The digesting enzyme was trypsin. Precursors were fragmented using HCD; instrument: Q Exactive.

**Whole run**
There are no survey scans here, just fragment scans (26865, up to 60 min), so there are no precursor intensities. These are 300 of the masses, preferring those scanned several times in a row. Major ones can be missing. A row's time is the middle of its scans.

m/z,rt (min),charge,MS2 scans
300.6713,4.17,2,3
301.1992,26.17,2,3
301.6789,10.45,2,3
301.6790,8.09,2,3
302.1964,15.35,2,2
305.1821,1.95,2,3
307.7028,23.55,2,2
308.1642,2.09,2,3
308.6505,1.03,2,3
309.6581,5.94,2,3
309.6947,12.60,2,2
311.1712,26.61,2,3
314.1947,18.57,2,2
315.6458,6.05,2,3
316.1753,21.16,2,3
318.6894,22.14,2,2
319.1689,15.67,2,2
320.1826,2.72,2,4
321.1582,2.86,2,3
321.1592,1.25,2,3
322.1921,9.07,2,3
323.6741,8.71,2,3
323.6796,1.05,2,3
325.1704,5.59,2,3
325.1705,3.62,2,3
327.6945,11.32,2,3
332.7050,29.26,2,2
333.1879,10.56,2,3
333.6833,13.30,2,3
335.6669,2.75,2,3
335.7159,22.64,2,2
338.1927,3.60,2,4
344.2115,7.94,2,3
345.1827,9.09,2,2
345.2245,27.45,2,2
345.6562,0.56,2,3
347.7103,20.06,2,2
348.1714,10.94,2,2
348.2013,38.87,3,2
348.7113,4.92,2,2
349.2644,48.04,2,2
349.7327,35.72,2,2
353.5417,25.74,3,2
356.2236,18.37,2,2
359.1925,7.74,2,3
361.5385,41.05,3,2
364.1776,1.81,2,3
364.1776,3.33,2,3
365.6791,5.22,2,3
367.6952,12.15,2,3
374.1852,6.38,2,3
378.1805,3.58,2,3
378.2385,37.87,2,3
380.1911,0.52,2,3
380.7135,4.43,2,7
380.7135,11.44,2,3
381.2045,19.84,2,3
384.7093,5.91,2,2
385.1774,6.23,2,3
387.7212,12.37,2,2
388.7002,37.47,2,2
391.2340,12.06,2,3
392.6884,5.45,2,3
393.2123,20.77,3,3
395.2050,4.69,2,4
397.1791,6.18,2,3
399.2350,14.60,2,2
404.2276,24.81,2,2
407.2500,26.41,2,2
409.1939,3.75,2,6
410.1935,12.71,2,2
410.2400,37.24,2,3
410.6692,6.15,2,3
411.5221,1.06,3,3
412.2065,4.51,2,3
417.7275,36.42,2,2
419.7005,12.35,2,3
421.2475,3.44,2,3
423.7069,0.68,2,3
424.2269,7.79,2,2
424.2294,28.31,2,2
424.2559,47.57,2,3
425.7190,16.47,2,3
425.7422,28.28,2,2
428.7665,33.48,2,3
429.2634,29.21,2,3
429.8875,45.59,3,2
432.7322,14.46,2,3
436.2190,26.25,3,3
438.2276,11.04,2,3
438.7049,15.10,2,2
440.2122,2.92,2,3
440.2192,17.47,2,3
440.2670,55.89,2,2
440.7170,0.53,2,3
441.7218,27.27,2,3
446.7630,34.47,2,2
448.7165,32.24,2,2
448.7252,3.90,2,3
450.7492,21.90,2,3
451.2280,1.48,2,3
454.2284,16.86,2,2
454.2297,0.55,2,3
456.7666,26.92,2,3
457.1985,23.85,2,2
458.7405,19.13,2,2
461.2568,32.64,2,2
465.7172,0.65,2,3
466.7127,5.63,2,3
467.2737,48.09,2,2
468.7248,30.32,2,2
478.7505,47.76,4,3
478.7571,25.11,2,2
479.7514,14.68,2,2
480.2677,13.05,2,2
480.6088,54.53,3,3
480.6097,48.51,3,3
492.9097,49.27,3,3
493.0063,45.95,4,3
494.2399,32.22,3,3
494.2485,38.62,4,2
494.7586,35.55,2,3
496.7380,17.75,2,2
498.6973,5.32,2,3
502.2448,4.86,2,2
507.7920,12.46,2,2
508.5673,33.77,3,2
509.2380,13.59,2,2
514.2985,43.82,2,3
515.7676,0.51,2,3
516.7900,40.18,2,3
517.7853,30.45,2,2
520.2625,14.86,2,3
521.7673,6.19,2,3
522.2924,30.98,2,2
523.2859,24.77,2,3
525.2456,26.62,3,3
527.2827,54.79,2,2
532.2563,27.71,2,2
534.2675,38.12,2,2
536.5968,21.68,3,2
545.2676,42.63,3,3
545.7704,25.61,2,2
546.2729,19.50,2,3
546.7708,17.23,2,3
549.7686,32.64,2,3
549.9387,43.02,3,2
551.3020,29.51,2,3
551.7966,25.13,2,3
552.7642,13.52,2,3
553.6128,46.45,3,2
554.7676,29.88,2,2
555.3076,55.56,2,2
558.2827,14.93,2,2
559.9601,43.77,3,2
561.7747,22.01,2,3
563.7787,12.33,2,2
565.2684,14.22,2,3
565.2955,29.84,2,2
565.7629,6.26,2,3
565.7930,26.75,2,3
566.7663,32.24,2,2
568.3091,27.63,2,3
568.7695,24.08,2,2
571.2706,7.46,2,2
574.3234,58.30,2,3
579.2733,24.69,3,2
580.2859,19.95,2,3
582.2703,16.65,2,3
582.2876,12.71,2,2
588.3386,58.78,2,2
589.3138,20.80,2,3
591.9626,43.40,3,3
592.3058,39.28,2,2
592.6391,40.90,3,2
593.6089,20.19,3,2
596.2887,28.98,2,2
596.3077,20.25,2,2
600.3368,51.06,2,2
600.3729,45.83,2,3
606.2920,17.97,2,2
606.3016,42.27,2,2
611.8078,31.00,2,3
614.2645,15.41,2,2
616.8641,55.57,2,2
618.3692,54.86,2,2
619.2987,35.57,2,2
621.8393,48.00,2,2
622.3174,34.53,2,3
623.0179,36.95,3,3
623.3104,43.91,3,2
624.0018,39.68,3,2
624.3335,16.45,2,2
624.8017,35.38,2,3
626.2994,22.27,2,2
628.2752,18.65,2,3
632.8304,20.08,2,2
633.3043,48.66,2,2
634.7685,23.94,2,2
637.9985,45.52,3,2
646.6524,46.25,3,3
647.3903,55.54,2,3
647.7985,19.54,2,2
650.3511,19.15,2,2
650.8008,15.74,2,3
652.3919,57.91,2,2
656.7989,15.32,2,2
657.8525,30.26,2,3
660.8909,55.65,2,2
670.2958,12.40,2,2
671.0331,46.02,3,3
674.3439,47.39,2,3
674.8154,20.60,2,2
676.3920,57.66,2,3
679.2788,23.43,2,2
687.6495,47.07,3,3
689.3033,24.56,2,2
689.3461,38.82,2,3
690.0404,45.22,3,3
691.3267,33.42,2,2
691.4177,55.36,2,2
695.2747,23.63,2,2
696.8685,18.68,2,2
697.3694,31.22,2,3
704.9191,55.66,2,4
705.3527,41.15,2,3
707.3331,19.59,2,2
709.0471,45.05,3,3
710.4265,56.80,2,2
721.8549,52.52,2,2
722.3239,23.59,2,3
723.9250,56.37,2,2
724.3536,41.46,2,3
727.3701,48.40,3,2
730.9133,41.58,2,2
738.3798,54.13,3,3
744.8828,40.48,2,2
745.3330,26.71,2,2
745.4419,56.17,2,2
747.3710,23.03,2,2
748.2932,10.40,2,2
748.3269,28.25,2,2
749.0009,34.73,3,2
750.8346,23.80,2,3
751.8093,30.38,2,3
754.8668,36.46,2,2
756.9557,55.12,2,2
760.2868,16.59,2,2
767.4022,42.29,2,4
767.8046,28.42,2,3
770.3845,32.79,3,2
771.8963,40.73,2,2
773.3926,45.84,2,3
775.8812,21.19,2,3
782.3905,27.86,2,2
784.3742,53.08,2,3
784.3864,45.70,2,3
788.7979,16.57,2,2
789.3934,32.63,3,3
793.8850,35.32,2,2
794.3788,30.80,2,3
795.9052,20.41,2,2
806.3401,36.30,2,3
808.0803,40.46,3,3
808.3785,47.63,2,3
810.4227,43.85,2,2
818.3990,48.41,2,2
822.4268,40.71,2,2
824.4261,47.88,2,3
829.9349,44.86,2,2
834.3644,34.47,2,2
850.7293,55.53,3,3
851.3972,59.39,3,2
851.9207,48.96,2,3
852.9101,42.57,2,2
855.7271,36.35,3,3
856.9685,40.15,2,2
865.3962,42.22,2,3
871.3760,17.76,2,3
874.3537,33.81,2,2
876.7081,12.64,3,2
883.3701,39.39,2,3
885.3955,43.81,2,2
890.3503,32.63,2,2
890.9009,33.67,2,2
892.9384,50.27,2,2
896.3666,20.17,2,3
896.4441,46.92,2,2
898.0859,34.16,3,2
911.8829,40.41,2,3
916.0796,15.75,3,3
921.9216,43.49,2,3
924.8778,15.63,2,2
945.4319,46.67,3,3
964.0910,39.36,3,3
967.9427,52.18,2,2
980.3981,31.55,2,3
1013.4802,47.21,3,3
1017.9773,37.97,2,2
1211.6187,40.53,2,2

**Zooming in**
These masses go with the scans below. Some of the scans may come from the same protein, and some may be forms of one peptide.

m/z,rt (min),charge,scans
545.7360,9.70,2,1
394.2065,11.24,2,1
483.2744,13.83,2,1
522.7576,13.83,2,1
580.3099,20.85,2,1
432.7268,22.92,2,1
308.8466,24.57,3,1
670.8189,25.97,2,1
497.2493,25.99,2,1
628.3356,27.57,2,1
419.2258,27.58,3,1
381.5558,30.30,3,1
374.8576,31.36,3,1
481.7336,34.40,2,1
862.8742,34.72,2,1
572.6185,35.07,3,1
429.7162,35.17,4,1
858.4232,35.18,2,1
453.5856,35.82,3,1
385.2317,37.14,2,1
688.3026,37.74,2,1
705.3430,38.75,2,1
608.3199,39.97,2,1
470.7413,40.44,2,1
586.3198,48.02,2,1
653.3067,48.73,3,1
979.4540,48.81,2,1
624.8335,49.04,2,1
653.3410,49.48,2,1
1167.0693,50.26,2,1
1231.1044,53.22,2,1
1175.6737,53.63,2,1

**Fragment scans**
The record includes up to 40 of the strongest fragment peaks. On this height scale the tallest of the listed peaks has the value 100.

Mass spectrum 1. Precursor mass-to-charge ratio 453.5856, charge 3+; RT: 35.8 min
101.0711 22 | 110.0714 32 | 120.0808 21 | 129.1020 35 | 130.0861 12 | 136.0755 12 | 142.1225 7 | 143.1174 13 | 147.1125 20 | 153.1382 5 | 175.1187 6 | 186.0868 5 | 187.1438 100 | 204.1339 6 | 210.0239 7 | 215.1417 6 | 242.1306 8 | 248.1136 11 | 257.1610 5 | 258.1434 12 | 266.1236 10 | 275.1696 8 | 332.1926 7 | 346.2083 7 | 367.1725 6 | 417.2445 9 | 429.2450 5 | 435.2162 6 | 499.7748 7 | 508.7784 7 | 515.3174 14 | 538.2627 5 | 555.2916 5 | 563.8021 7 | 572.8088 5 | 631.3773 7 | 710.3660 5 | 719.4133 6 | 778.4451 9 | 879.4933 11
Leading candidate: TIGAHTFTLAAQK
Reliability: near certain, 99%
Annotated peaks:
m/z 147.1125: y1
m/z 275.1696: y2
m/z 346.2083: y3
m/z 417.2445: y4
m/z 631.3773: y6
m/z 778.4451: y7
m/z 879.4933: y8
m/z 508.7784: y9^2
m/z 572.8088: y11^2
m/z 215.1417: b2
m/z 129.1020: y1-18
m/z 130.0861: y1-17
m/z 257.1610: y2-18
m/z 258.1434: y2-17
m/z 499.7748: y9-18^2
m/z 563.8021: y11-18^2
m/z 710.3660: b7-18
m/z 187.1438: a2
m/z 266.1236: internal GAH
m/z 367.1725: internal GAHT
m/z 101.0711: imm Q
m/z 110.0714: imm H
m/z 120.0808: imm F

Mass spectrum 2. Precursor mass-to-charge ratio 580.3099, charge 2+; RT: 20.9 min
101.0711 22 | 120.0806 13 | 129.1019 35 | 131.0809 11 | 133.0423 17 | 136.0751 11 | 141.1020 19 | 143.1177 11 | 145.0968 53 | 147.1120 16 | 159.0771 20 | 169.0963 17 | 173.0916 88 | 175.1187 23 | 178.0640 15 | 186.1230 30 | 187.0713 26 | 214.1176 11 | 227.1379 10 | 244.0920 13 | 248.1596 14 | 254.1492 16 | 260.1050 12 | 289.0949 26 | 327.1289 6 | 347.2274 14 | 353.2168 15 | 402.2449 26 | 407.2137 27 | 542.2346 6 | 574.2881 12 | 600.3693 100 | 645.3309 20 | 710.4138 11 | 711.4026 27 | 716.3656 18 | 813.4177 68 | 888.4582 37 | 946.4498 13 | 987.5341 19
Leading candidate: TAVC(+57.02)QPGVVTK
Reliability: near certain, 99%
Annotated peaks:
m/z 147.1120: y1
m/z 248.1596: y2
m/z 347.2274: y3
m/z 600.3693: y6
m/z 888.4582: y8
m/z 987.5341: y9
m/z 173.0916: b2
m/z 129.1019: y1-18
m/z 710.4138: y7-18
m/z 711.4026: y7-17
m/z 254.1492: b3-18
m/z 542.2346: b5-18
m/z 145.0968: a2
m/z 260.1050: internal VC(+57.02)
m/z 289.0949: internal C(+57.02)Q
m/z 353.2168: internal PGVV
m/z 101.0711: imm Q
m/z 133.0423: imm C(cam)

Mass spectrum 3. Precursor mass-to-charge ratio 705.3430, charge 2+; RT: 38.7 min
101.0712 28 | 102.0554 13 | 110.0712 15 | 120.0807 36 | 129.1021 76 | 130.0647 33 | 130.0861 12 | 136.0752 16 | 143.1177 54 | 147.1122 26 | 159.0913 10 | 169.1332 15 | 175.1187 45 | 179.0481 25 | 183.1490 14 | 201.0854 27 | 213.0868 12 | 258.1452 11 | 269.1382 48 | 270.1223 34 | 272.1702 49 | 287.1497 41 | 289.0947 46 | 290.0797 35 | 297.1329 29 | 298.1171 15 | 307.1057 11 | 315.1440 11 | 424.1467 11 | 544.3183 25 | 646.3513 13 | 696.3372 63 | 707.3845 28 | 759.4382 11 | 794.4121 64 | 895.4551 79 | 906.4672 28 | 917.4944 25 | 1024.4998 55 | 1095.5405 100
Leading candidate: QWAETSYQIQR
Reliability: near certain, 99%
Annotated peaks:
m/z 175.1187: y1
m/z 544.3183: y4
m/z 707.3845: y5
m/z 794.4121: y6
m/z 895.4551: y7
m/z 1024.4998: y8
m/z 1095.5405: y9
m/z 315.1440: b2
m/z 297.1329: b2-18
m/z 298.1171: b2-17
m/z 101.0712: a1
m/z 287.1497: a2
m/z 696.3372: prec-18^2
m/z 201.0854: internal AE
m/z 102.0554: imm E
m/z 136.0752: imm Y
m/z 159.0913: imm W

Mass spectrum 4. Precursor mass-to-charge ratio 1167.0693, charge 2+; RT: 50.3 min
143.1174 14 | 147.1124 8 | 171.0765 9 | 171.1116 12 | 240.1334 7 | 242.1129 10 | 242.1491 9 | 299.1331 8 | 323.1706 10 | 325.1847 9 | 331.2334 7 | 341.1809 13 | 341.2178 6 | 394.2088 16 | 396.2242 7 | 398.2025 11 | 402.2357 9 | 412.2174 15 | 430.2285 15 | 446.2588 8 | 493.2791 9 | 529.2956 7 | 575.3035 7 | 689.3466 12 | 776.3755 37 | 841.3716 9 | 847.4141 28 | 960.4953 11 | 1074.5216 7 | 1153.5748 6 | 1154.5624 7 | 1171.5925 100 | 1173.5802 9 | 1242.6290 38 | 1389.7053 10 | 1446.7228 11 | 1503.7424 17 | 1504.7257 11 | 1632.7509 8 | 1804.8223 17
Leading candidate: GLSTAVGDEGGFAPNLASNEDALK
Reliability: near certain, 99%
Annotated peaks:
m/z 147.1124: y1
m/z 331.2334: y3
m/z 446.2588: y4
m/z 575.3035: y5
m/z 689.3466: y6
m/z 776.3755: y7
m/z 847.4141: y8
m/z 960.4953: y9
m/z 1171.5925: y11
m/z 1242.6290: y12
m/z 1389.7053: y13
m/z 1446.7228: y14
m/z 1503.7424: y15
m/z 1804.8223: y18
m/z 171.1116: b2
m/z 430.2285: b5
m/z 529.2956: b6
m/z 1153.5748: y11-18
m/z 1154.5624: y11-17
m/z 240.1334: b3-18
m/z 341.1809: b4-18
m/z 412.2174: b5-18
m/z 143.1174: a2
m/z 402.2357: a5
m/z 325.1847: internal PNL
m/z 396.2242: internal APNL

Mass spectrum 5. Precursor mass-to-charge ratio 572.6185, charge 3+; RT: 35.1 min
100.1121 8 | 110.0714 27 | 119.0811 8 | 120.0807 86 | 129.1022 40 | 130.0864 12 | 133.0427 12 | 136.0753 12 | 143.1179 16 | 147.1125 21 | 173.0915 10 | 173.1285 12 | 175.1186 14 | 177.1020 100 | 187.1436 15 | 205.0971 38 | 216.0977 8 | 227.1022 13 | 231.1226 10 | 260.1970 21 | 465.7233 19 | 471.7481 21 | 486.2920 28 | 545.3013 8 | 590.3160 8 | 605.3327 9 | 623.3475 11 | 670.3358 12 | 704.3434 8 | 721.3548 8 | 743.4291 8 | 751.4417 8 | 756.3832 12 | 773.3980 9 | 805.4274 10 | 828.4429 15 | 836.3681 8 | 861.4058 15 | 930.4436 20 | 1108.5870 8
Leading candidate: GFATC(+57.02)AEDIKHPELK
Reliability: near certain, 99%
Annotated peaks:
m/z 147.1125: y1
m/z 260.1970: y2
m/z 486.2920: y4
m/z 623.3475: y5
m/z 751.4417: y6
m/z 1108.5870: y9
m/z 590.3160: y10^2
m/z 670.3358: y11^2
m/z 756.3832: y13^2
m/z 205.0971: b2
m/z 129.1022: y1-18
m/z 130.0864: y1-17
m/z 605.3327: y5-18
m/z 177.1020: a2
m/z 173.0915: internal AT
m/z 227.1022: internal PE
m/z 110.0714: imm H
m/z 120.0807: imm F
m/z 133.0427: imm C(cam)

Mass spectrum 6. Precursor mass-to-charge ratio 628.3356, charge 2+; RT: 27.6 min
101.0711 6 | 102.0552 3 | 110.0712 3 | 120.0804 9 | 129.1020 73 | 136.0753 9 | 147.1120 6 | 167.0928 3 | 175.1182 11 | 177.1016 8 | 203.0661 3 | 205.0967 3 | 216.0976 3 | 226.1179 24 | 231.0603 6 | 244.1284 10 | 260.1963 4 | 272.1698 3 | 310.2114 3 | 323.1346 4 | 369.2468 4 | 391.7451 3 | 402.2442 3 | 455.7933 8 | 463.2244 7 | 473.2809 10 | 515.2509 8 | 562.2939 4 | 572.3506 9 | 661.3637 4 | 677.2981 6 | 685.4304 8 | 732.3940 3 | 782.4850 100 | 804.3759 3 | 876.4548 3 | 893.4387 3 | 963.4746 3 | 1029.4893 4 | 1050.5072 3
Leading candidate: DDDKPLVAGVAR
Reliability: near certain, 99%
Annotated peaks:
m/z 175.1182: y1
m/z 402.2442: y4
m/z 473.2809: y5
m/z 572.3506: y6
m/z 685.4304: y7
m/z 782.4850: y8
m/z 391.7451: y8^2
m/z 455.7933: y9^2
m/z 231.0603: b2
m/z 893.4387: b9-18
m/z 203.0661: a2
m/z 244.1284: internal DK
m/z 310.2114: internal PLV

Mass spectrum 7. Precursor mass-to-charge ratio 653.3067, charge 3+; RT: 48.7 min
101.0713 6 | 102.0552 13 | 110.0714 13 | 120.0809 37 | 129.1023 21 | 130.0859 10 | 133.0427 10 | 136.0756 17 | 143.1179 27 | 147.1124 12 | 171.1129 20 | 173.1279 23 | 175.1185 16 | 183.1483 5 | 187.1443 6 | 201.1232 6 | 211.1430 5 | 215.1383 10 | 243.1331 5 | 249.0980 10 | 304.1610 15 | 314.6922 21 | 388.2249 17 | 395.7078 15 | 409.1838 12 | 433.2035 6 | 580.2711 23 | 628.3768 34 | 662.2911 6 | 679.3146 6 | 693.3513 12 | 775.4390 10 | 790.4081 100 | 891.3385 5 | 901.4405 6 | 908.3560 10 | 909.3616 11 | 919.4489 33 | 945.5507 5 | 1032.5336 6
Leading candidate: QHIGDQC(+57.02)SIEPLFEER
Reliability: near certain, 99%
Annotated peaks:
m/z 175.1185: y1
m/z 304.1610: y2
m/z 433.2035: y3
m/z 580.2711: y4
m/z 693.3513: y5
m/z 790.4081: y6
m/z 395.7078: y6^2
m/z 919.4489: y7
m/z 1032.5336: y8
m/z 679.3146: b6
m/z 901.4405: y7-18
m/z 249.0980: b2-17
m/z 662.2911: b6-17
m/z 101.0713: a1
m/z 143.1179: internal IG-28
m/z 171.1129: internal IG
m/z 173.1279: internal SI-28
m/z 183.1483: internal PL-28
m/z 201.1232: internal SI
m/z 211.1430: internal PL
m/z 215.1383: internal IE-28
m/z 243.1331: internal IE
m/z 102.0552: imm E
m/z 110.0714: imm H
m/z 120.0809: imm F
m/z 133.0427: imm C(cam)

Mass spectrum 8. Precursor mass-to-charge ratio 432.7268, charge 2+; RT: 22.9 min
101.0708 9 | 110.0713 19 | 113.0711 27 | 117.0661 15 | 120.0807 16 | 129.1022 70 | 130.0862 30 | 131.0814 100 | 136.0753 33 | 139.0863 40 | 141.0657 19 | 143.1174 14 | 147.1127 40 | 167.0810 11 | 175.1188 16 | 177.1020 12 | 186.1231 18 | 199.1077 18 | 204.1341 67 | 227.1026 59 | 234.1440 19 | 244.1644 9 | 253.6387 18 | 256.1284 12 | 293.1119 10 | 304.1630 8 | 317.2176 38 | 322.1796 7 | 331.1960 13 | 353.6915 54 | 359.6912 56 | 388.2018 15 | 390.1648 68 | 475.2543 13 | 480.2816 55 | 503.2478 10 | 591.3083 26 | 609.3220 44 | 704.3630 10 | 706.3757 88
Leading candidate: (+57.02)-TPEYLGK
Reliability: very likely, 85%
Next best: another sequence or form (long shot, 15%)
Annotated peaks:
m/z 147.1127: y1
m/z 204.1341: y2
m/z 317.2176: y3
m/z 480.2816: y4
m/z 609.3220: y5
m/z 706.3757: y6
m/z 353.6915: y6^2
m/z 256.1284: b2
m/z 129.1022: y1-18
m/z 130.0862: y1-17
m/z 186.1231: y2-18
m/z 591.3083: y5-18
m/z 131.0814: a1
m/z 199.1077: internal PE-28
m/z 227.1026: internal PE
m/z 293.1119: internal EY
m/z 390.1648: internal PEY
m/z 503.2478: internal PEYL
m/z 136.0753: imm Y

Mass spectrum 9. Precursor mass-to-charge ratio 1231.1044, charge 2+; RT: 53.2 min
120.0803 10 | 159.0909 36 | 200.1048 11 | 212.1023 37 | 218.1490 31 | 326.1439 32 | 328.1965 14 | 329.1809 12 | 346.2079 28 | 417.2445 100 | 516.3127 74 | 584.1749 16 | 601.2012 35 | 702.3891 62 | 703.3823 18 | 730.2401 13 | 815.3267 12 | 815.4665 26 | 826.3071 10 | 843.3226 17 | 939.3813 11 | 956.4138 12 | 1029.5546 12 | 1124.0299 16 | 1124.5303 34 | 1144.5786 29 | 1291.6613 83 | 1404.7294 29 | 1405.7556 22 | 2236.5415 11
Leading candidate: LTPNNC(+57.02)DELLFDDVLWVAQAK
Reliability: near certain, 99%
Annotated peaks:
m/z 218.1490: y2
m/z 346.2079: y3
m/z 417.2445: y4
m/z 516.3127: y5
m/z 702.3891: y6
m/z 815.4665: y7
m/z 1029.5546: y9
m/z 1144.5786: y10
m/z 1291.6613: y11
m/z 1404.7294: y12
m/z 1124.0299: y19^2
m/z 815.3267: b7
m/z 328.1965: y3-18
m/z 329.1809: y3-17
m/z 212.1023: internal PN
m/z 326.1439: internal PNN
m/z 601.2012: internal PNNC(+57.02)D
m/z 730.2401: internal PNNC(+57.02)DE
m/z 120.0803: imm F
m/z 159.0909: imm W
m/z 1124.5303: y19^2 iso1

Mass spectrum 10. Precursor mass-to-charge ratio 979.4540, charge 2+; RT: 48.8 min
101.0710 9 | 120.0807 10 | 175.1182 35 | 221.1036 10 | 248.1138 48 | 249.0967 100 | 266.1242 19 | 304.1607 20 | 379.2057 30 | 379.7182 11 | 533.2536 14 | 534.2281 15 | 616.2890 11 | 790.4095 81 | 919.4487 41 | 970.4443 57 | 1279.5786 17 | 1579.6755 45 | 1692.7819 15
The same neutral mass as scan 7, in a different charge state and at about the same time. Shared peaks include scan 7's y1, y2, y6 and y7.
Leading candidate: QHIGDQC(+57.02)SIEPLFEER
Reliability: very likely, 90%
Annotated peaks:
m/z 175.1182: y1
m/z 304.1607: y2
m/z 790.4095: y6
m/z 919.4487: y7
m/z 1279.5786: y10
m/z 1579.6755: y13
m/z 1692.7819: y14
m/z 266.1242: b2
m/z 379.2057: b3
m/z 248.1138: b2-18
m/z 249.0967: b2-17
m/z 534.2281: b5-17
m/z 101.0710: a1
m/z 970.4443: prec-18^2
m/z 120.0807: imm F

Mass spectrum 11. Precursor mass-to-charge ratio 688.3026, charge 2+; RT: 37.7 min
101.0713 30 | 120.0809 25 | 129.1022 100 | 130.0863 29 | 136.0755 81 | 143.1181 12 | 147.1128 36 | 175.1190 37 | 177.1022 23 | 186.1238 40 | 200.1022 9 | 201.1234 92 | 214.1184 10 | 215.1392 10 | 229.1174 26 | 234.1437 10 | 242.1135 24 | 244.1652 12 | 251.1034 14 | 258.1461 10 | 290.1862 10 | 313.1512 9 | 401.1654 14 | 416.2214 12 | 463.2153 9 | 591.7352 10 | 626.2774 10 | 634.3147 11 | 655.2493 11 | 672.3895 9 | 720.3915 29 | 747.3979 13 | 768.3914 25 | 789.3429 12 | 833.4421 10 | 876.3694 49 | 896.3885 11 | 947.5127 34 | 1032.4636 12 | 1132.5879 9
Leading candidate: DLDGVSYYNDSK
Reliability: near certain, 99%
Annotated peaks:
m/z 147.1128: y1
m/z 234.1437: y2
m/z 463.2153: y4
m/z 626.2774: y5
m/z 789.3429: y6
m/z 876.3694: y7
m/z 1032.4636: y9
m/z 229.1174: b2
m/z 401.1654: b4
m/z 129.1022: y1-18
m/z 130.0863: y1-17
m/z 201.1234: a2
m/z 251.1034: internal SY
m/z 136.0755: imm Y

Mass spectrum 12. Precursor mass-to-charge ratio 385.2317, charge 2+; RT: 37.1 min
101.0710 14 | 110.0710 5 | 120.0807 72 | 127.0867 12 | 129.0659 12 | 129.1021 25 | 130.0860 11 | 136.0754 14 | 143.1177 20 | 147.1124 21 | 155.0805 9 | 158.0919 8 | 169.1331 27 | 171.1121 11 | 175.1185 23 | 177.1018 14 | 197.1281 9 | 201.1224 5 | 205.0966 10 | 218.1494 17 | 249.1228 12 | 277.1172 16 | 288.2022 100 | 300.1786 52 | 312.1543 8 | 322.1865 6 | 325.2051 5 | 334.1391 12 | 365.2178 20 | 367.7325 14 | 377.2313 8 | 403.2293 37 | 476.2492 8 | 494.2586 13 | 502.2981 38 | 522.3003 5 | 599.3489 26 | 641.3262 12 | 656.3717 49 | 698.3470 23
Leading candidate: LGPVDLR
Reliability: near certain, 99%
Annotated peaks:
m/z 175.1185: y1
m/z 288.2022: y2
m/z 403.2293: y3
m/z 502.2981: y4
m/z 599.3489: y5
m/z 300.1786: y5^2
m/z 656.3717: y6
m/z 171.1121: b2
m/z 158.0919: y1-17
m/z 143.1177: a2
m/z 127.0867: internal GP-28
m/z 155.0805: internal GP
m/z 169.1331: internal PV-28
m/z 197.1281: internal PV
m/z 312.1543: internal PVD

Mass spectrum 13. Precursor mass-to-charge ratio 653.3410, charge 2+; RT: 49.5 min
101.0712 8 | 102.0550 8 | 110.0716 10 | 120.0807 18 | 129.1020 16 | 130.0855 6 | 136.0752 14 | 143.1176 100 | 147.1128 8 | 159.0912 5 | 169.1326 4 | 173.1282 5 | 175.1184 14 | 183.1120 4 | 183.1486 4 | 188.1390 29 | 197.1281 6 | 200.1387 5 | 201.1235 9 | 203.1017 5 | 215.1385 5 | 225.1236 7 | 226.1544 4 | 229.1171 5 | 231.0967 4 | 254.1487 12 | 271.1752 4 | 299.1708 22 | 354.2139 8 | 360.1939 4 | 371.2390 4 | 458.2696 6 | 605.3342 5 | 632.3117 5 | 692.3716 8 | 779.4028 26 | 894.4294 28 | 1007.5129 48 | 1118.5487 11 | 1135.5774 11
Leading candidate: (+57.02)-LQLDSSFSPVR
Reliability: very likely, 85%
Next best: another sequence or form (long shot, 15%)
Annotated peaks:
m/z 175.1184: y1
m/z 371.2390: y3
m/z 458.2696: y4
m/z 605.3342: y5
m/z 692.3716: y6
m/z 779.4028: y7
m/z 894.4294: y8
m/z 1007.5129: y9
m/z 1135.5774: y10
m/z 299.1708: b2
m/z 354.2139: y3-17
m/z 1118.5487: y10-17
m/z 143.1176: a1
m/z 271.1752: a2
m/z 169.1326: internal PV-28
m/z 197.1281: internal PV
m/z 201.1235: internal LD-28
m/z 229.1171: internal LD
m/z 101.0712: imm Q
m/z 120.0807: imm F

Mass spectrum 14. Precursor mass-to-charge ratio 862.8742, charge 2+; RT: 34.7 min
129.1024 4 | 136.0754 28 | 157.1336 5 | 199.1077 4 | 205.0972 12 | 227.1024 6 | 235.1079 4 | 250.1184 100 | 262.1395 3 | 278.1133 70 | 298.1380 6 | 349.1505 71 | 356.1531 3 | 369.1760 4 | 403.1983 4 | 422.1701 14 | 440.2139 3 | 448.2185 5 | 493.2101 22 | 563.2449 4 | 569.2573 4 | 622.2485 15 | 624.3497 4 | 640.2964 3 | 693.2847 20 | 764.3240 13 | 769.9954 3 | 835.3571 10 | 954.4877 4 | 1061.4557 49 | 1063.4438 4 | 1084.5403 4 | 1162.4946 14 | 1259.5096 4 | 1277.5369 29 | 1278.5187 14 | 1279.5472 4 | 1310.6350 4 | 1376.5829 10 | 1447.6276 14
Leading candidate: (+57.02)-GYAVDTPEAAAEAC(+57.02)DK
Reliability: likely, 65%
Next best: another sequence or form (long shot, 35%)
Annotated peaks:
m/z 262.1395: y2
m/z 422.1701: y3
m/z 493.2101: y4
m/z 622.2485: y5
m/z 693.2847: y6
m/z 764.3240: y7
m/z 835.3571: y8
m/z 1061.4557: y10
m/z 1162.4946: y11
m/z 1277.5369: y12
m/z 1447.6276: y14
m/z 278.1133: b2
m/z 349.1505: b3
m/z 448.2185: b4
m/z 563.2449: b5
m/z 129.1024: y1-18
m/z 1259.5096: y12-18
m/z 250.1184: a2
m/z 199.1077: internal TP
m/z 227.1024: internal PE
m/z 235.1079: internal YA
m/z 298.1380: internal PEA
m/z 369.1760: internal PEAA
m/z 440.2139: internal PEAAA
m/z 569.2573: internal PEAAAE
m/z 136.0754: imm Y

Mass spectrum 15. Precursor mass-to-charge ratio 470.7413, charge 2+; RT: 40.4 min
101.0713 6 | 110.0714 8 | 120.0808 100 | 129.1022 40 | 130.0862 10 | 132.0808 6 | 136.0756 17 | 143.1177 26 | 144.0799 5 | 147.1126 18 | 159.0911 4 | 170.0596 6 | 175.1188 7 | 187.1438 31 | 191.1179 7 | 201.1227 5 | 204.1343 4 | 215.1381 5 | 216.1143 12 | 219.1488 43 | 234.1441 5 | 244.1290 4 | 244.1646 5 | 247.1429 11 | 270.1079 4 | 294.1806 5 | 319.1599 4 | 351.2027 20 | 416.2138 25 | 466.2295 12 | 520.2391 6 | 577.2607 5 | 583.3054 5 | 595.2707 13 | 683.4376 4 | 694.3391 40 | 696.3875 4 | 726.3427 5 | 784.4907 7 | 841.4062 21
Leading candidate: VFVEDGFK
Reliability: near certain, 99%
Annotated peaks:
m/z 147.1126: y1
m/z 294.1806: y2
m/z 351.2027: y3
m/z 466.2295: y4
m/z 595.2707: y5
m/z 694.3391: y6
m/z 841.4062: y7
m/z 247.1429: b2
m/z 129.1022: y1-18
m/z 130.0862: y1-17
m/z 577.2607: y5-18
m/z 219.1488: a2
m/z 120.0808: imm F

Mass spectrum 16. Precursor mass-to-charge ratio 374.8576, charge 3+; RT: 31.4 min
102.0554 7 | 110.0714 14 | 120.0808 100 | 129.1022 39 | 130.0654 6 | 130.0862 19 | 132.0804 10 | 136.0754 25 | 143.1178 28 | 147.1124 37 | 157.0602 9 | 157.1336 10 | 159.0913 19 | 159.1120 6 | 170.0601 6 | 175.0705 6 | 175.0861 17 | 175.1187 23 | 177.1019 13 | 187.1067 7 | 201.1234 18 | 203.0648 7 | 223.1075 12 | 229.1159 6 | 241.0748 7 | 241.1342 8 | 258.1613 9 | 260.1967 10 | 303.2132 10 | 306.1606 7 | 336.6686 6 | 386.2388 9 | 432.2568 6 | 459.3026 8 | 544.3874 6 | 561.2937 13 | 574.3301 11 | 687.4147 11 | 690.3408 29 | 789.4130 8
Leading candidate: FWVEEEKR
Reliability: near certain, 99%
Annotated peaks:
m/z 175.1187: y1
m/z 303.2132: y2
m/z 432.2568: y3
m/z 561.2937: y4
m/z 690.3408: y5
m/z 789.4130: y6
m/z 336.6686: y5-18^2
m/z 306.1606: a2
m/z 102.0554: imm E
m/z 120.0808: imm F
m/z 159.0913: imm W

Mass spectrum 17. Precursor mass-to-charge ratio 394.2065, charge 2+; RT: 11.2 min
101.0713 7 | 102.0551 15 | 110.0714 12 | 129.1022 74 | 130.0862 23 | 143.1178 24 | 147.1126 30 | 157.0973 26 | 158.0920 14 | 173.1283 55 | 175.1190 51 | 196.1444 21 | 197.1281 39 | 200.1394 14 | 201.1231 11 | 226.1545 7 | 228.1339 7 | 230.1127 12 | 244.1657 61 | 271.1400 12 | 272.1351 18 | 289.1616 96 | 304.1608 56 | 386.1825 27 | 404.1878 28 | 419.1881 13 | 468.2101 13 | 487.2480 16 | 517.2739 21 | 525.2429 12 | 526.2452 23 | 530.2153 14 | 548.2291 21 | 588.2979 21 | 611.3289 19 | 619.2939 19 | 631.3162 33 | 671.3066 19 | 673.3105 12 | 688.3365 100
Leading candidate: VGNIDNR
Reliability: near certain, 99%
Annotated peaks:
m/z 175.1190: y1
m/z 289.1616: y2
m/z 404.1878: y3
m/z 517.2739: y4
m/z 631.3162: y5
m/z 688.3365: y6
m/z 157.0973: b2
m/z 271.1400: b3
m/z 158.0920: y1-17
m/z 272.1351: y2-17
m/z 386.1825: y3-18
m/z 671.3066: y6-17
m/z 129.1022: a2
m/z 200.1394: internal NI-28
m/z 228.1339: internal NI

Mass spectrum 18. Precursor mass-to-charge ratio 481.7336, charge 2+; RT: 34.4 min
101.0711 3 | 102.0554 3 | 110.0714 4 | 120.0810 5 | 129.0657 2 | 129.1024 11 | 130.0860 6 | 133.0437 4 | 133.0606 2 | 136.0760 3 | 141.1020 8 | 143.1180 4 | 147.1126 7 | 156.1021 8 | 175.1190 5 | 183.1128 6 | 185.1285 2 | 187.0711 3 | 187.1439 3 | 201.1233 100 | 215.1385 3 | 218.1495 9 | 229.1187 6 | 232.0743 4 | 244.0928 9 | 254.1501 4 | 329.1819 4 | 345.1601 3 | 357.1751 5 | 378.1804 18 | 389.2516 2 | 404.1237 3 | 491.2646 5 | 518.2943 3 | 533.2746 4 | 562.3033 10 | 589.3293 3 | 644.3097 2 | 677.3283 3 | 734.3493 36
Leading candidate: DIGDALC(+57.02)AK
Reliability: near certain, 99%
Annotated peaks:
m/z 147.1126: y1
m/z 218.1495: y2
m/z 378.1804: y3
m/z 491.2646: y4
m/z 562.3033: y5
m/z 677.3283: y6
m/z 734.3493: y7
m/z 229.1187: b2
m/z 129.1024: y1-18
m/z 130.0860: y1-17
m/z 201.1233: a2
m/z 185.1285: internal AL
m/z 187.0711: internal DA
m/z 232.0743: internal C(+57.02)A
m/z 244.0928: internal GDA
m/z 345.1601: internal ALC(+57.02)
m/z 357.1751: internal IGDA
m/z 133.0437: imm C(cam)

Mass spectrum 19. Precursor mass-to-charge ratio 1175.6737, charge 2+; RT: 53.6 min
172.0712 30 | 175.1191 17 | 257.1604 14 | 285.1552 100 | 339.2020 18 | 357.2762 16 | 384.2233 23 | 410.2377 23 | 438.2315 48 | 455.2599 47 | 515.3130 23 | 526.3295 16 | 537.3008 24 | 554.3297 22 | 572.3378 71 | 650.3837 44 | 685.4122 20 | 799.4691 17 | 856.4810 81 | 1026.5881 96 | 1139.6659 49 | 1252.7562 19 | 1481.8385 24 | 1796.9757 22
Leading candidate: GNLVAVISDGTAILGLGNLGPLASK
Reliability: near certain, 99%
Annotated peaks:
m/z 515.3130: y5
m/z 572.3378: y6
m/z 685.4122: y7
m/z 799.4691: y8
m/z 856.4810: y9
m/z 1026.5881: y11
m/z 1139.6659: y12
m/z 1252.7562: y13
m/z 1796.9757: y19
m/z 172.0712: b2
m/z 285.1552: b3
m/z 384.2233: b4
m/z 455.2599: b5
m/z 554.3297: b6
m/z 438.2315: b5-17
m/z 537.3008: b6-17
m/z 650.3837: b7-17
m/z 257.1604: a3
m/z 526.3295: a6
m/z 339.2020: internal GPLA

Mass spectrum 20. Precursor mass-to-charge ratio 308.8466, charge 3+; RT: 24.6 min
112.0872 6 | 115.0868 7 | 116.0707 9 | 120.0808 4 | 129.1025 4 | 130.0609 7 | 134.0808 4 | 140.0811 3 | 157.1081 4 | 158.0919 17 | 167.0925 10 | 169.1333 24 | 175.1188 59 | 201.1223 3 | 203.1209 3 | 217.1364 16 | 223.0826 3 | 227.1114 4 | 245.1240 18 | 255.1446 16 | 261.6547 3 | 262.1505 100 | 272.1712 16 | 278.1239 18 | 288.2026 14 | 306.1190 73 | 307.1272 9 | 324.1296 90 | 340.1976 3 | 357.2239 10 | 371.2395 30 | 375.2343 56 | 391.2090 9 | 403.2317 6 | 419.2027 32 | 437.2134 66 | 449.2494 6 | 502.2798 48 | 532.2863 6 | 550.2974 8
Leading candidate: EH(+57.02)ILLSR
Reliability: toss-up, 45%
Next best: (+57.02)-EHILLSR (long shot, 25%); another sequence or form (long shot, 30%)
Annotated peaks under the best match:
m/z 175.1188: y1
m/z 262.1505: y2
m/z 375.2343: y3
m/z 324.1296: b2
m/z 437.2134: b3
m/z 550.2974: b4
m/z 157.1081: y1-18
m/z 158.0919: y1-17
m/z 245.1240: y2-17
m/z 357.2239: y3-18
m/z 306.1190: b2-18
m/z 419.2027: b3-18
m/z 532.2863: b4-18
m/z 201.1223: internal LS
m/z 112.0872: imm R-17

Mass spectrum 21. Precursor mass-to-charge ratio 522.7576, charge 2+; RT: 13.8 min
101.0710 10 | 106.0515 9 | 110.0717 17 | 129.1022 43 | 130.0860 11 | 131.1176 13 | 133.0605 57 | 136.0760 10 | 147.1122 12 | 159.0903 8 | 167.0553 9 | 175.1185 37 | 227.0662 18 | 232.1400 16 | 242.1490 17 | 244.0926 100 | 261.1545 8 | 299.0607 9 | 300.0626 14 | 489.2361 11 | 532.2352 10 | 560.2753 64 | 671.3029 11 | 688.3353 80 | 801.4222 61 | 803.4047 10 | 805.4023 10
Leading candidate: DQLQAQEGR
Reliability: near certain, 99%
Annotated peaks:
m/z 175.1185: y1
m/z 232.1400: y2
m/z 489.2361: y4
m/z 560.2753: y5
m/z 688.3353: y6
m/z 801.4222: y7
m/z 244.0926: b2
m/z 671.3029: y6-17
m/z 227.0662: b2-17
m/z 242.1490: internal QL
m/z 101.0710: imm Q

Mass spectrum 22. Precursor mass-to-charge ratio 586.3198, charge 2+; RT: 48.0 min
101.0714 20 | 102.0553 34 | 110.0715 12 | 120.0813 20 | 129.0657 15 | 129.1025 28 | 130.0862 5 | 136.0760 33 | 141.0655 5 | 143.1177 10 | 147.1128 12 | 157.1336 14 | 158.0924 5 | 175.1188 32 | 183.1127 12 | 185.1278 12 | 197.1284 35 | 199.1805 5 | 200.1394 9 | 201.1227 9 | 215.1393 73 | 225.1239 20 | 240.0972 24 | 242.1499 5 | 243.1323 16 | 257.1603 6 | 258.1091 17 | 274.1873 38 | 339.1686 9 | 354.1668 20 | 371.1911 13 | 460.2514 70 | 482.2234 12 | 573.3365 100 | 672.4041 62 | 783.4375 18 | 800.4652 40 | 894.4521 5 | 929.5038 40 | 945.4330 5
Leading candidate: ELEQVLGEVR
Reliability: near certain, 99%
Annotated peaks:
m/z 175.1188: y1
m/z 274.1873: y2
m/z 460.2514: y4
m/z 573.3365: y5
m/z 672.4041: y6
m/z 800.4652: y7
m/z 929.5038: y8
m/z 243.1323: b2
m/z 158.0924: y1-17
m/z 257.1603: y2-17
m/z 783.4375: y7-17
m/z 225.1239: b2-18
m/z 354.1668: b3-18
m/z 482.2234: b4-18
m/z 102.0553: a1
m/z 215.1393: a2
m/z 240.0972: internal EQ-18
m/z 258.1091: internal EQ
m/z 371.1911: internal LEQ
m/z 101.0714: imm Q

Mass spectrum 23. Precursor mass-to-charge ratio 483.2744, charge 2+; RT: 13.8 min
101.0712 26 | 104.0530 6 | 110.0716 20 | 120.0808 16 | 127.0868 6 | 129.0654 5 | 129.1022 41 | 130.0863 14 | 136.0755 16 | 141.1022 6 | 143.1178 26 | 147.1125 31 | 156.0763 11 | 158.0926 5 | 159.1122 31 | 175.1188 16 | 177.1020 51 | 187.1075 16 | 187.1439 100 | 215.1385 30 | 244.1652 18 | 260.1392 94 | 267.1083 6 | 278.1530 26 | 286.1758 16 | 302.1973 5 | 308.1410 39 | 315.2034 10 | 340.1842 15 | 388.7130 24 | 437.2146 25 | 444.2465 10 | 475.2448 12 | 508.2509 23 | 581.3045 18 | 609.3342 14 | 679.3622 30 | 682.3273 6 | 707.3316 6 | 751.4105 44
Leading candidate: TLAVHEAPK
Reliability: near certain, 99%
Annotated peaks:
m/z 147.1125: y1
m/z 244.1652: y2
m/z 315.2034: y3
m/z 444.2465: y4
m/z 581.3045: y5
m/z 751.4105: y7
m/z 215.1385: b2
m/z 286.1758: b3
m/z 129.1022: y1-18
m/z 130.0863: y1-17
m/z 187.1439: a2
m/z 437.2146: internal AVHE
m/z 110.0716: imm H

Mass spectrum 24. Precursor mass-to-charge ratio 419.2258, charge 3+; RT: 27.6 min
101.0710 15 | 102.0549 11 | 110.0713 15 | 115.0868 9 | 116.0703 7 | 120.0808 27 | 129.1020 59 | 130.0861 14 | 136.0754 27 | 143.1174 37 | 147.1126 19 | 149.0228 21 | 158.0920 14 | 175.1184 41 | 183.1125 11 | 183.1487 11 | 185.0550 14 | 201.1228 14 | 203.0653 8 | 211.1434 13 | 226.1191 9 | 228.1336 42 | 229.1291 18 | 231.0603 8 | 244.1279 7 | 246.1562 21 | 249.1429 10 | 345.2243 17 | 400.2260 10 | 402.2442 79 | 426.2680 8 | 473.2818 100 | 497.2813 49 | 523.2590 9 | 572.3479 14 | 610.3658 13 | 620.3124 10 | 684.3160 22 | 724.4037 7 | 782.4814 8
The same neutral mass as scan 6, at another charge and at about the same time. Recurring here: scan 6's b2, y1, y4, y5, y6 and y8.
Leading candidate: DDDKPLVAGVAR
Reliability: near certain, 99%
Annotated peaks:
m/z 175.1184: y1
m/z 246.1562: y2
m/z 345.2243: y3
m/z 402.2442: y4
m/z 473.2818: y5
m/z 572.3479: y6
m/z 782.4814: y8
m/z 231.0603: b2
m/z 684.3160: b6
m/z 158.0920: y1-17
m/z 229.1291: y2-17
m/z 203.0653: a2
m/z 183.1487: internal PL-28
m/z 211.1434: internal PL
m/z 228.1336: internal VAG
m/z 244.1279: internal DK

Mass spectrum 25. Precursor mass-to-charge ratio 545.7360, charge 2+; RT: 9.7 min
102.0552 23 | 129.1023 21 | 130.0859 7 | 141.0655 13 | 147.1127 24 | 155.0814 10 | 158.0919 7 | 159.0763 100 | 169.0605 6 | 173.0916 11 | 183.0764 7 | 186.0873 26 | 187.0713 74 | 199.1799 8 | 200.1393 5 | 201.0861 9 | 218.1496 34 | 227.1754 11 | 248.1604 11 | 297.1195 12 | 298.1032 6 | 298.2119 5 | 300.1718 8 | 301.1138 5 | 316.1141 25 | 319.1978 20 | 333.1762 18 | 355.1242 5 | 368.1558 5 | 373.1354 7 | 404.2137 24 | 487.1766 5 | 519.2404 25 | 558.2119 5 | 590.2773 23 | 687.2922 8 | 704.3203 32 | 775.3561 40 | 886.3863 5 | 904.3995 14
Leading candidate: DAEANADADAK
Reliability: near certain, 99%
Annotated peaks:
m/z 147.1127: y1
m/z 218.1496: y2
m/z 333.1762: y3
m/z 404.2137: y4
m/z 519.2404: y5
m/z 590.2773: y6
m/z 704.3203: y7
m/z 775.3561: y8
m/z 904.3995: y9
m/z 187.0713: b2
m/z 316.1141: b3
m/z 129.1023: y1-18
m/z 130.0859: y1-17
m/z 200.1393: y2-18
m/z 687.2922: y7-17
m/z 886.3863: y9-18
m/z 169.0605: b2-18
m/z 298.1032: b3-18
m/z 159.0763: a2
m/z 158.0919: internal AN-28
m/z 173.0916: internal AE-28
m/z 183.0764: internal AE-18
m/z 186.0873: internal AN
m/z 201.0861: internal AE
m/z 301.1138: internal NAD
m/z 373.1354: internal ADAD
m/z 102.0552: imm E

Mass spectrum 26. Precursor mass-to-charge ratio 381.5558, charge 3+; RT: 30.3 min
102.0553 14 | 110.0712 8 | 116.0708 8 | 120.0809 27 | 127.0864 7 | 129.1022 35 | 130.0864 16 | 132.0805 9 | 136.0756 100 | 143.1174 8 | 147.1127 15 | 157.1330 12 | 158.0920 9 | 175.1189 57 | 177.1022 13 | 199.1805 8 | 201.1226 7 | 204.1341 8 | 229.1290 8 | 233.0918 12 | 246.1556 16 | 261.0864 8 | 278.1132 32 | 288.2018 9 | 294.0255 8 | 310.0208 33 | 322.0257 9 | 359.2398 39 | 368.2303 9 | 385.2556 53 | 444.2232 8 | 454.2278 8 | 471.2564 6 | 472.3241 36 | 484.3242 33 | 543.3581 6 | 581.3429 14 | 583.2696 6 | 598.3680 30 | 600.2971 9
Leading candidate: KLDNEALLAR
Reliability: near certain, 99%
Annotated peaks:
m/z 175.1189: y1
m/z 246.1556: y2
m/z 359.2398: y3
m/z 472.3241: y4
m/z 543.3581: y5
m/z 471.2564: b4
m/z 600.2971: b5
m/z 158.0920: y1-17
m/z 229.1290: y2-17
m/z 454.2278: b4-17
m/z 583.2696: b5-17
m/z 102.0553: imm E

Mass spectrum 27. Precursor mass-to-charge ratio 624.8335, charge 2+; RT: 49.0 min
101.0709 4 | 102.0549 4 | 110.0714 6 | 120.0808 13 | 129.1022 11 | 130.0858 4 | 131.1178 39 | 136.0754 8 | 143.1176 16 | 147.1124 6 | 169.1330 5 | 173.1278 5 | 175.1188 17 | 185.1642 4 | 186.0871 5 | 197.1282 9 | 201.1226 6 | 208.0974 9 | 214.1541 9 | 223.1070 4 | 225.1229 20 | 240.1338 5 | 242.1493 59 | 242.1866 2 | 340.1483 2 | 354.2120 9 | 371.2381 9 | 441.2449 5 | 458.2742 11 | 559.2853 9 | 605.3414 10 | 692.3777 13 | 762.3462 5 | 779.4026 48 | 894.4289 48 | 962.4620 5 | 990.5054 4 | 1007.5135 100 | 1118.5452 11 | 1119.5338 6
Relative to scan 13, this peptide measures about 57.02 Da lighter. The peaks in common include that scan's y1, y3, y4, y5, y6, y7, y8 and y9. Shifted by that mass: scan 13's b2 to 242.1493.
Leading candidate: LQLDSSFSPVR
Reliability: near certain, 99%
Annotated peaks:
m/z 175.1188: y1
m/z 371.2381: y3
m/z 458.2742: y4
m/z 605.3414: y5
m/z 692.3777: y6
m/z 779.4026: y7
m/z 894.4289: y8
m/z 1007.5135: y9
m/z 242.1493: b2
m/z 354.2120: y3-17
m/z 441.2449: y4-17
m/z 1118.5452: y10-17
m/z 559.2853: y10-18^2
m/z 225.1229: b2-17
m/z 214.1541: a2
m/z 169.1330: internal PV-28
m/z 197.1282: internal PV
m/z 101.0709: imm Q
m/z 120.0808: imm F

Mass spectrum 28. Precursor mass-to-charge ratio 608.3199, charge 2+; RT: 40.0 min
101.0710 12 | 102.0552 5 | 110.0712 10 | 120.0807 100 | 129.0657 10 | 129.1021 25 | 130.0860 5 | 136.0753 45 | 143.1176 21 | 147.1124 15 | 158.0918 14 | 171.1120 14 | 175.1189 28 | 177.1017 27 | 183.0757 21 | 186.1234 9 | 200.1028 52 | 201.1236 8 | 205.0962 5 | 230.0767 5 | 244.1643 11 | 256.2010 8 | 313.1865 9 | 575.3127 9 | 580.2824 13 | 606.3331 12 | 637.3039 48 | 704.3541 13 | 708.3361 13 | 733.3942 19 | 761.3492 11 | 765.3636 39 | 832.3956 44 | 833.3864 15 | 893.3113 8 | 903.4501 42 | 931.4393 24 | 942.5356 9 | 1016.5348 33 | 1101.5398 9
Leading candidate: AQLAQELESAR
Reliability: near certain, 99%
Annotated peaks:
m/z 175.1189: y1
m/z 575.3127: y5
m/z 704.3541: y6
m/z 903.4501: y8
m/z 1016.5348: y9
m/z 200.1028: b2
m/z 313.1865: b3
m/z 158.0918: y1-17
m/z 183.0757: b2-17
m/z 101.0710: imm Q
m/z 102.0552: imm E

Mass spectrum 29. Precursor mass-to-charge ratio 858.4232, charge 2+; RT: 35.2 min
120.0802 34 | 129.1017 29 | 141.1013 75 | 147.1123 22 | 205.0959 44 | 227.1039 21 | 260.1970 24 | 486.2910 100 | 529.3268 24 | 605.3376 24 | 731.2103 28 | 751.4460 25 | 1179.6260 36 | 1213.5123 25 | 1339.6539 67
The same neutral mass as scan 5, in a different charge state and at about the same time. Recurring here: scan 5's b2, y1, y2, y4 and y6.
Leading candidate: GFATC(+57.02)AEDIKHPELK
Reliability: near certain, 99%
Annotated peaks:
m/z 147.1123: y1
m/z 260.1970: y2
m/z 486.2910: y4
m/z 751.4460: y6
m/z 1179.6260: y10
m/z 1339.6539: y11
m/z 205.0959: b2
m/z 129.1017: y1-18
m/z 605.3376: y5-18
m/z 1213.5123: b11-17
m/z 227.1039: internal PE
m/z 120.0802: imm F

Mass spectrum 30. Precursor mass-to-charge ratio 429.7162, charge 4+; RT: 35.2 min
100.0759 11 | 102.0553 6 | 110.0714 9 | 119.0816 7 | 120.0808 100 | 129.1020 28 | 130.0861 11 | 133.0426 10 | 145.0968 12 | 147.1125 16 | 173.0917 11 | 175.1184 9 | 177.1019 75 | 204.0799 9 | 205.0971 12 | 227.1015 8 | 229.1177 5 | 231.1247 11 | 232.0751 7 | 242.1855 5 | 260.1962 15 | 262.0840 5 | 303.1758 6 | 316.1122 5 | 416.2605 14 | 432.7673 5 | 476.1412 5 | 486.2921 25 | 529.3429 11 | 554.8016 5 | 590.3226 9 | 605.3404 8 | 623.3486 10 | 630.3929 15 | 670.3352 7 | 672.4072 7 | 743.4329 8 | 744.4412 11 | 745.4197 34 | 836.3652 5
Same neutral mass as scan 5, at another charge and at about the same time. The peaks in common include scan 5's b2, y1, y2, y4, y5, y10^2 and y11^2.
Leading candidate: GFATC(+57.02)AEDIKHPELK
Reliability: near certain, 99%
Annotated peaks:
m/z 147.1125: y1
m/z 260.1962: y2
m/z 486.2921: y4
m/z 623.3486: y5
m/z 432.7673: y7^2
m/z 554.8016: y9^2
m/z 590.3226: y10^2
m/z 670.3352: y11^2
m/z 205.0971: b2
m/z 129.1020: y1-18
m/z 130.0861: y1-17
m/z 242.1855: y2-18
m/z 605.3404: y5-18
m/z 303.1758: y5-18^2
m/z 177.1019: a2
m/z 145.0968: internal AT-28
m/z 173.0917: internal AT
m/z 204.0799: internal C(+57.02)A-28
m/z 227.1015: internal PE
m/z 229.1177: internal DI
m/z 232.0751: internal C(+57.02)A
m/z 262.0840: internal TC(+57.02)
m/z 316.1122: internal AED
m/z 476.1412: internal C(+57.02)AED
m/z 102.0553: imm E
m/z 110.0714: imm H
m/z 120.0808: imm F
m/z 133.0426: imm C(cam)

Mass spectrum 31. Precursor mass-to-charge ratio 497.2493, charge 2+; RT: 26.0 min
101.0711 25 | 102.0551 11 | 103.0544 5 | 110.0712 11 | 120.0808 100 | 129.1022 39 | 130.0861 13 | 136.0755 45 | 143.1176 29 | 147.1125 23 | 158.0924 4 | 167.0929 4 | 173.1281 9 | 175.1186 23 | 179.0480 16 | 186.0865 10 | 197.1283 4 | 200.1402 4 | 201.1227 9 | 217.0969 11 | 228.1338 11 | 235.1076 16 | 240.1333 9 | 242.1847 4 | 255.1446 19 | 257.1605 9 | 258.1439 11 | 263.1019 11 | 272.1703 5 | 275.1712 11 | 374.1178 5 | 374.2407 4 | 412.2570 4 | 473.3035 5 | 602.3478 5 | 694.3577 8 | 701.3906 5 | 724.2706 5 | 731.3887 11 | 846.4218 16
Leading candidate: FDEEVVQK
Reliability: near certain, 99%
Annotated peaks:
m/z 147.1125: y1
m/z 275.1712: y2
m/z 374.2407: y3
m/z 473.3035: y4
m/z 602.3478: y5
m/z 731.3887: y6
m/z 846.4218: y7
m/z 263.1019: b2
m/z 129.1022: y1-18
m/z 130.0861: y1-17
m/z 257.1605: y2-18
m/z 258.1439: y2-17
m/z 235.1076: a2
m/z 374.1178: internal DEE
m/z 101.0711: imm Q
m/z 102.0551: imm E
m/z 120.0808: imm F

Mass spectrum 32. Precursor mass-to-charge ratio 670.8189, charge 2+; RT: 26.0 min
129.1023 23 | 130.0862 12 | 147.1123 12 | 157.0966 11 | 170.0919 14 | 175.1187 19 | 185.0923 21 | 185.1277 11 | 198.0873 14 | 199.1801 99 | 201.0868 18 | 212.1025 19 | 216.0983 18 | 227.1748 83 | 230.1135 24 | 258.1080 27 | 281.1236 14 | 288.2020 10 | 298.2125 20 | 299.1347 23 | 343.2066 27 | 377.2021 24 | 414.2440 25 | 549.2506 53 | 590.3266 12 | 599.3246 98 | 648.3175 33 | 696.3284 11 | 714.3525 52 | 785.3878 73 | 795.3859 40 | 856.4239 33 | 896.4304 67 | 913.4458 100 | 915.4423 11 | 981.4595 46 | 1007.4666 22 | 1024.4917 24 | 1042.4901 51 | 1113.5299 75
Leading candidate: QTEPSTTEFSGR with an M+1 precursor
Reliability: toss-up, 60%
Next best: another sequence or form (toss-up, 40%)
Annotated peaks:
m/z 175.1187: y1
m/z 696.3284: y6
m/z 981.4595: y9
m/z 230.1135: b2
m/z 212.1025: b2-18

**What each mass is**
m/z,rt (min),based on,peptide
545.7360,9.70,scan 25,DAEANADADAK
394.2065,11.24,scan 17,VGNIDNR
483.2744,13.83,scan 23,TLAVHEAPK
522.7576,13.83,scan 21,DQLQAQEGR
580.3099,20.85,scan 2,TAVC(+57.02)QPGVVTK
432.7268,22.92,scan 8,(+57.02)-TPEYLGK
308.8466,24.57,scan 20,EH(+57.02)ILLSR (only a guess)
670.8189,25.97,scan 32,QTEPSTTEFSGR with an M+1 precursor (uncertain)
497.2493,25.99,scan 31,FDEEVVQK
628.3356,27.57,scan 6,DDDKPLVAGVAR
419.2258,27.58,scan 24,DDDKPLVAGVAR
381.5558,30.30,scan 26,KLDNEALLAR
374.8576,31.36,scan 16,FWVEEEKR
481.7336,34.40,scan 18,DIGDALC(+57.02)AK
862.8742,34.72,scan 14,(+57.02)-GYAVDTPEAAAEAC(+57.02)DK (uncertain)
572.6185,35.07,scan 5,GFATC(+57.02)AEDIKHPELK
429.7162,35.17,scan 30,GFATC(+57.02)AEDIKHPELK
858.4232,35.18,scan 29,GFATC(+57.02)AEDIKHPELK
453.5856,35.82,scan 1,TIGAHTFTLAAQK
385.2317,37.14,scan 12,LGPVDLR
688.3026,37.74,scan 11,DLDGVSYYNDSK
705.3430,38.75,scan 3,QWAETSYQIQR
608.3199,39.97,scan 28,AQLAQELESAR
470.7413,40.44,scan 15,VFVEDGFK
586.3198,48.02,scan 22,ELEQVLGEVR
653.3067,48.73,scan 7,QHIGDQC(+57.02)SIEPLFEER
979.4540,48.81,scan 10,QHIGDQC(+57.02)SIEPLFEER
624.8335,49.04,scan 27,LQLDSSFSPVR
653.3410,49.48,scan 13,(+57.02)-LQLDSSFSPVR
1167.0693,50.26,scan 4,GLSTAVGDEGGFAPNLASNEDALK
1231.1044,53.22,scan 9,LTPNNC(+57.02)DELLFDDVLWVAQAK
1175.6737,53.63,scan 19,GNLVAVISDGTAILGLGNLGPLASK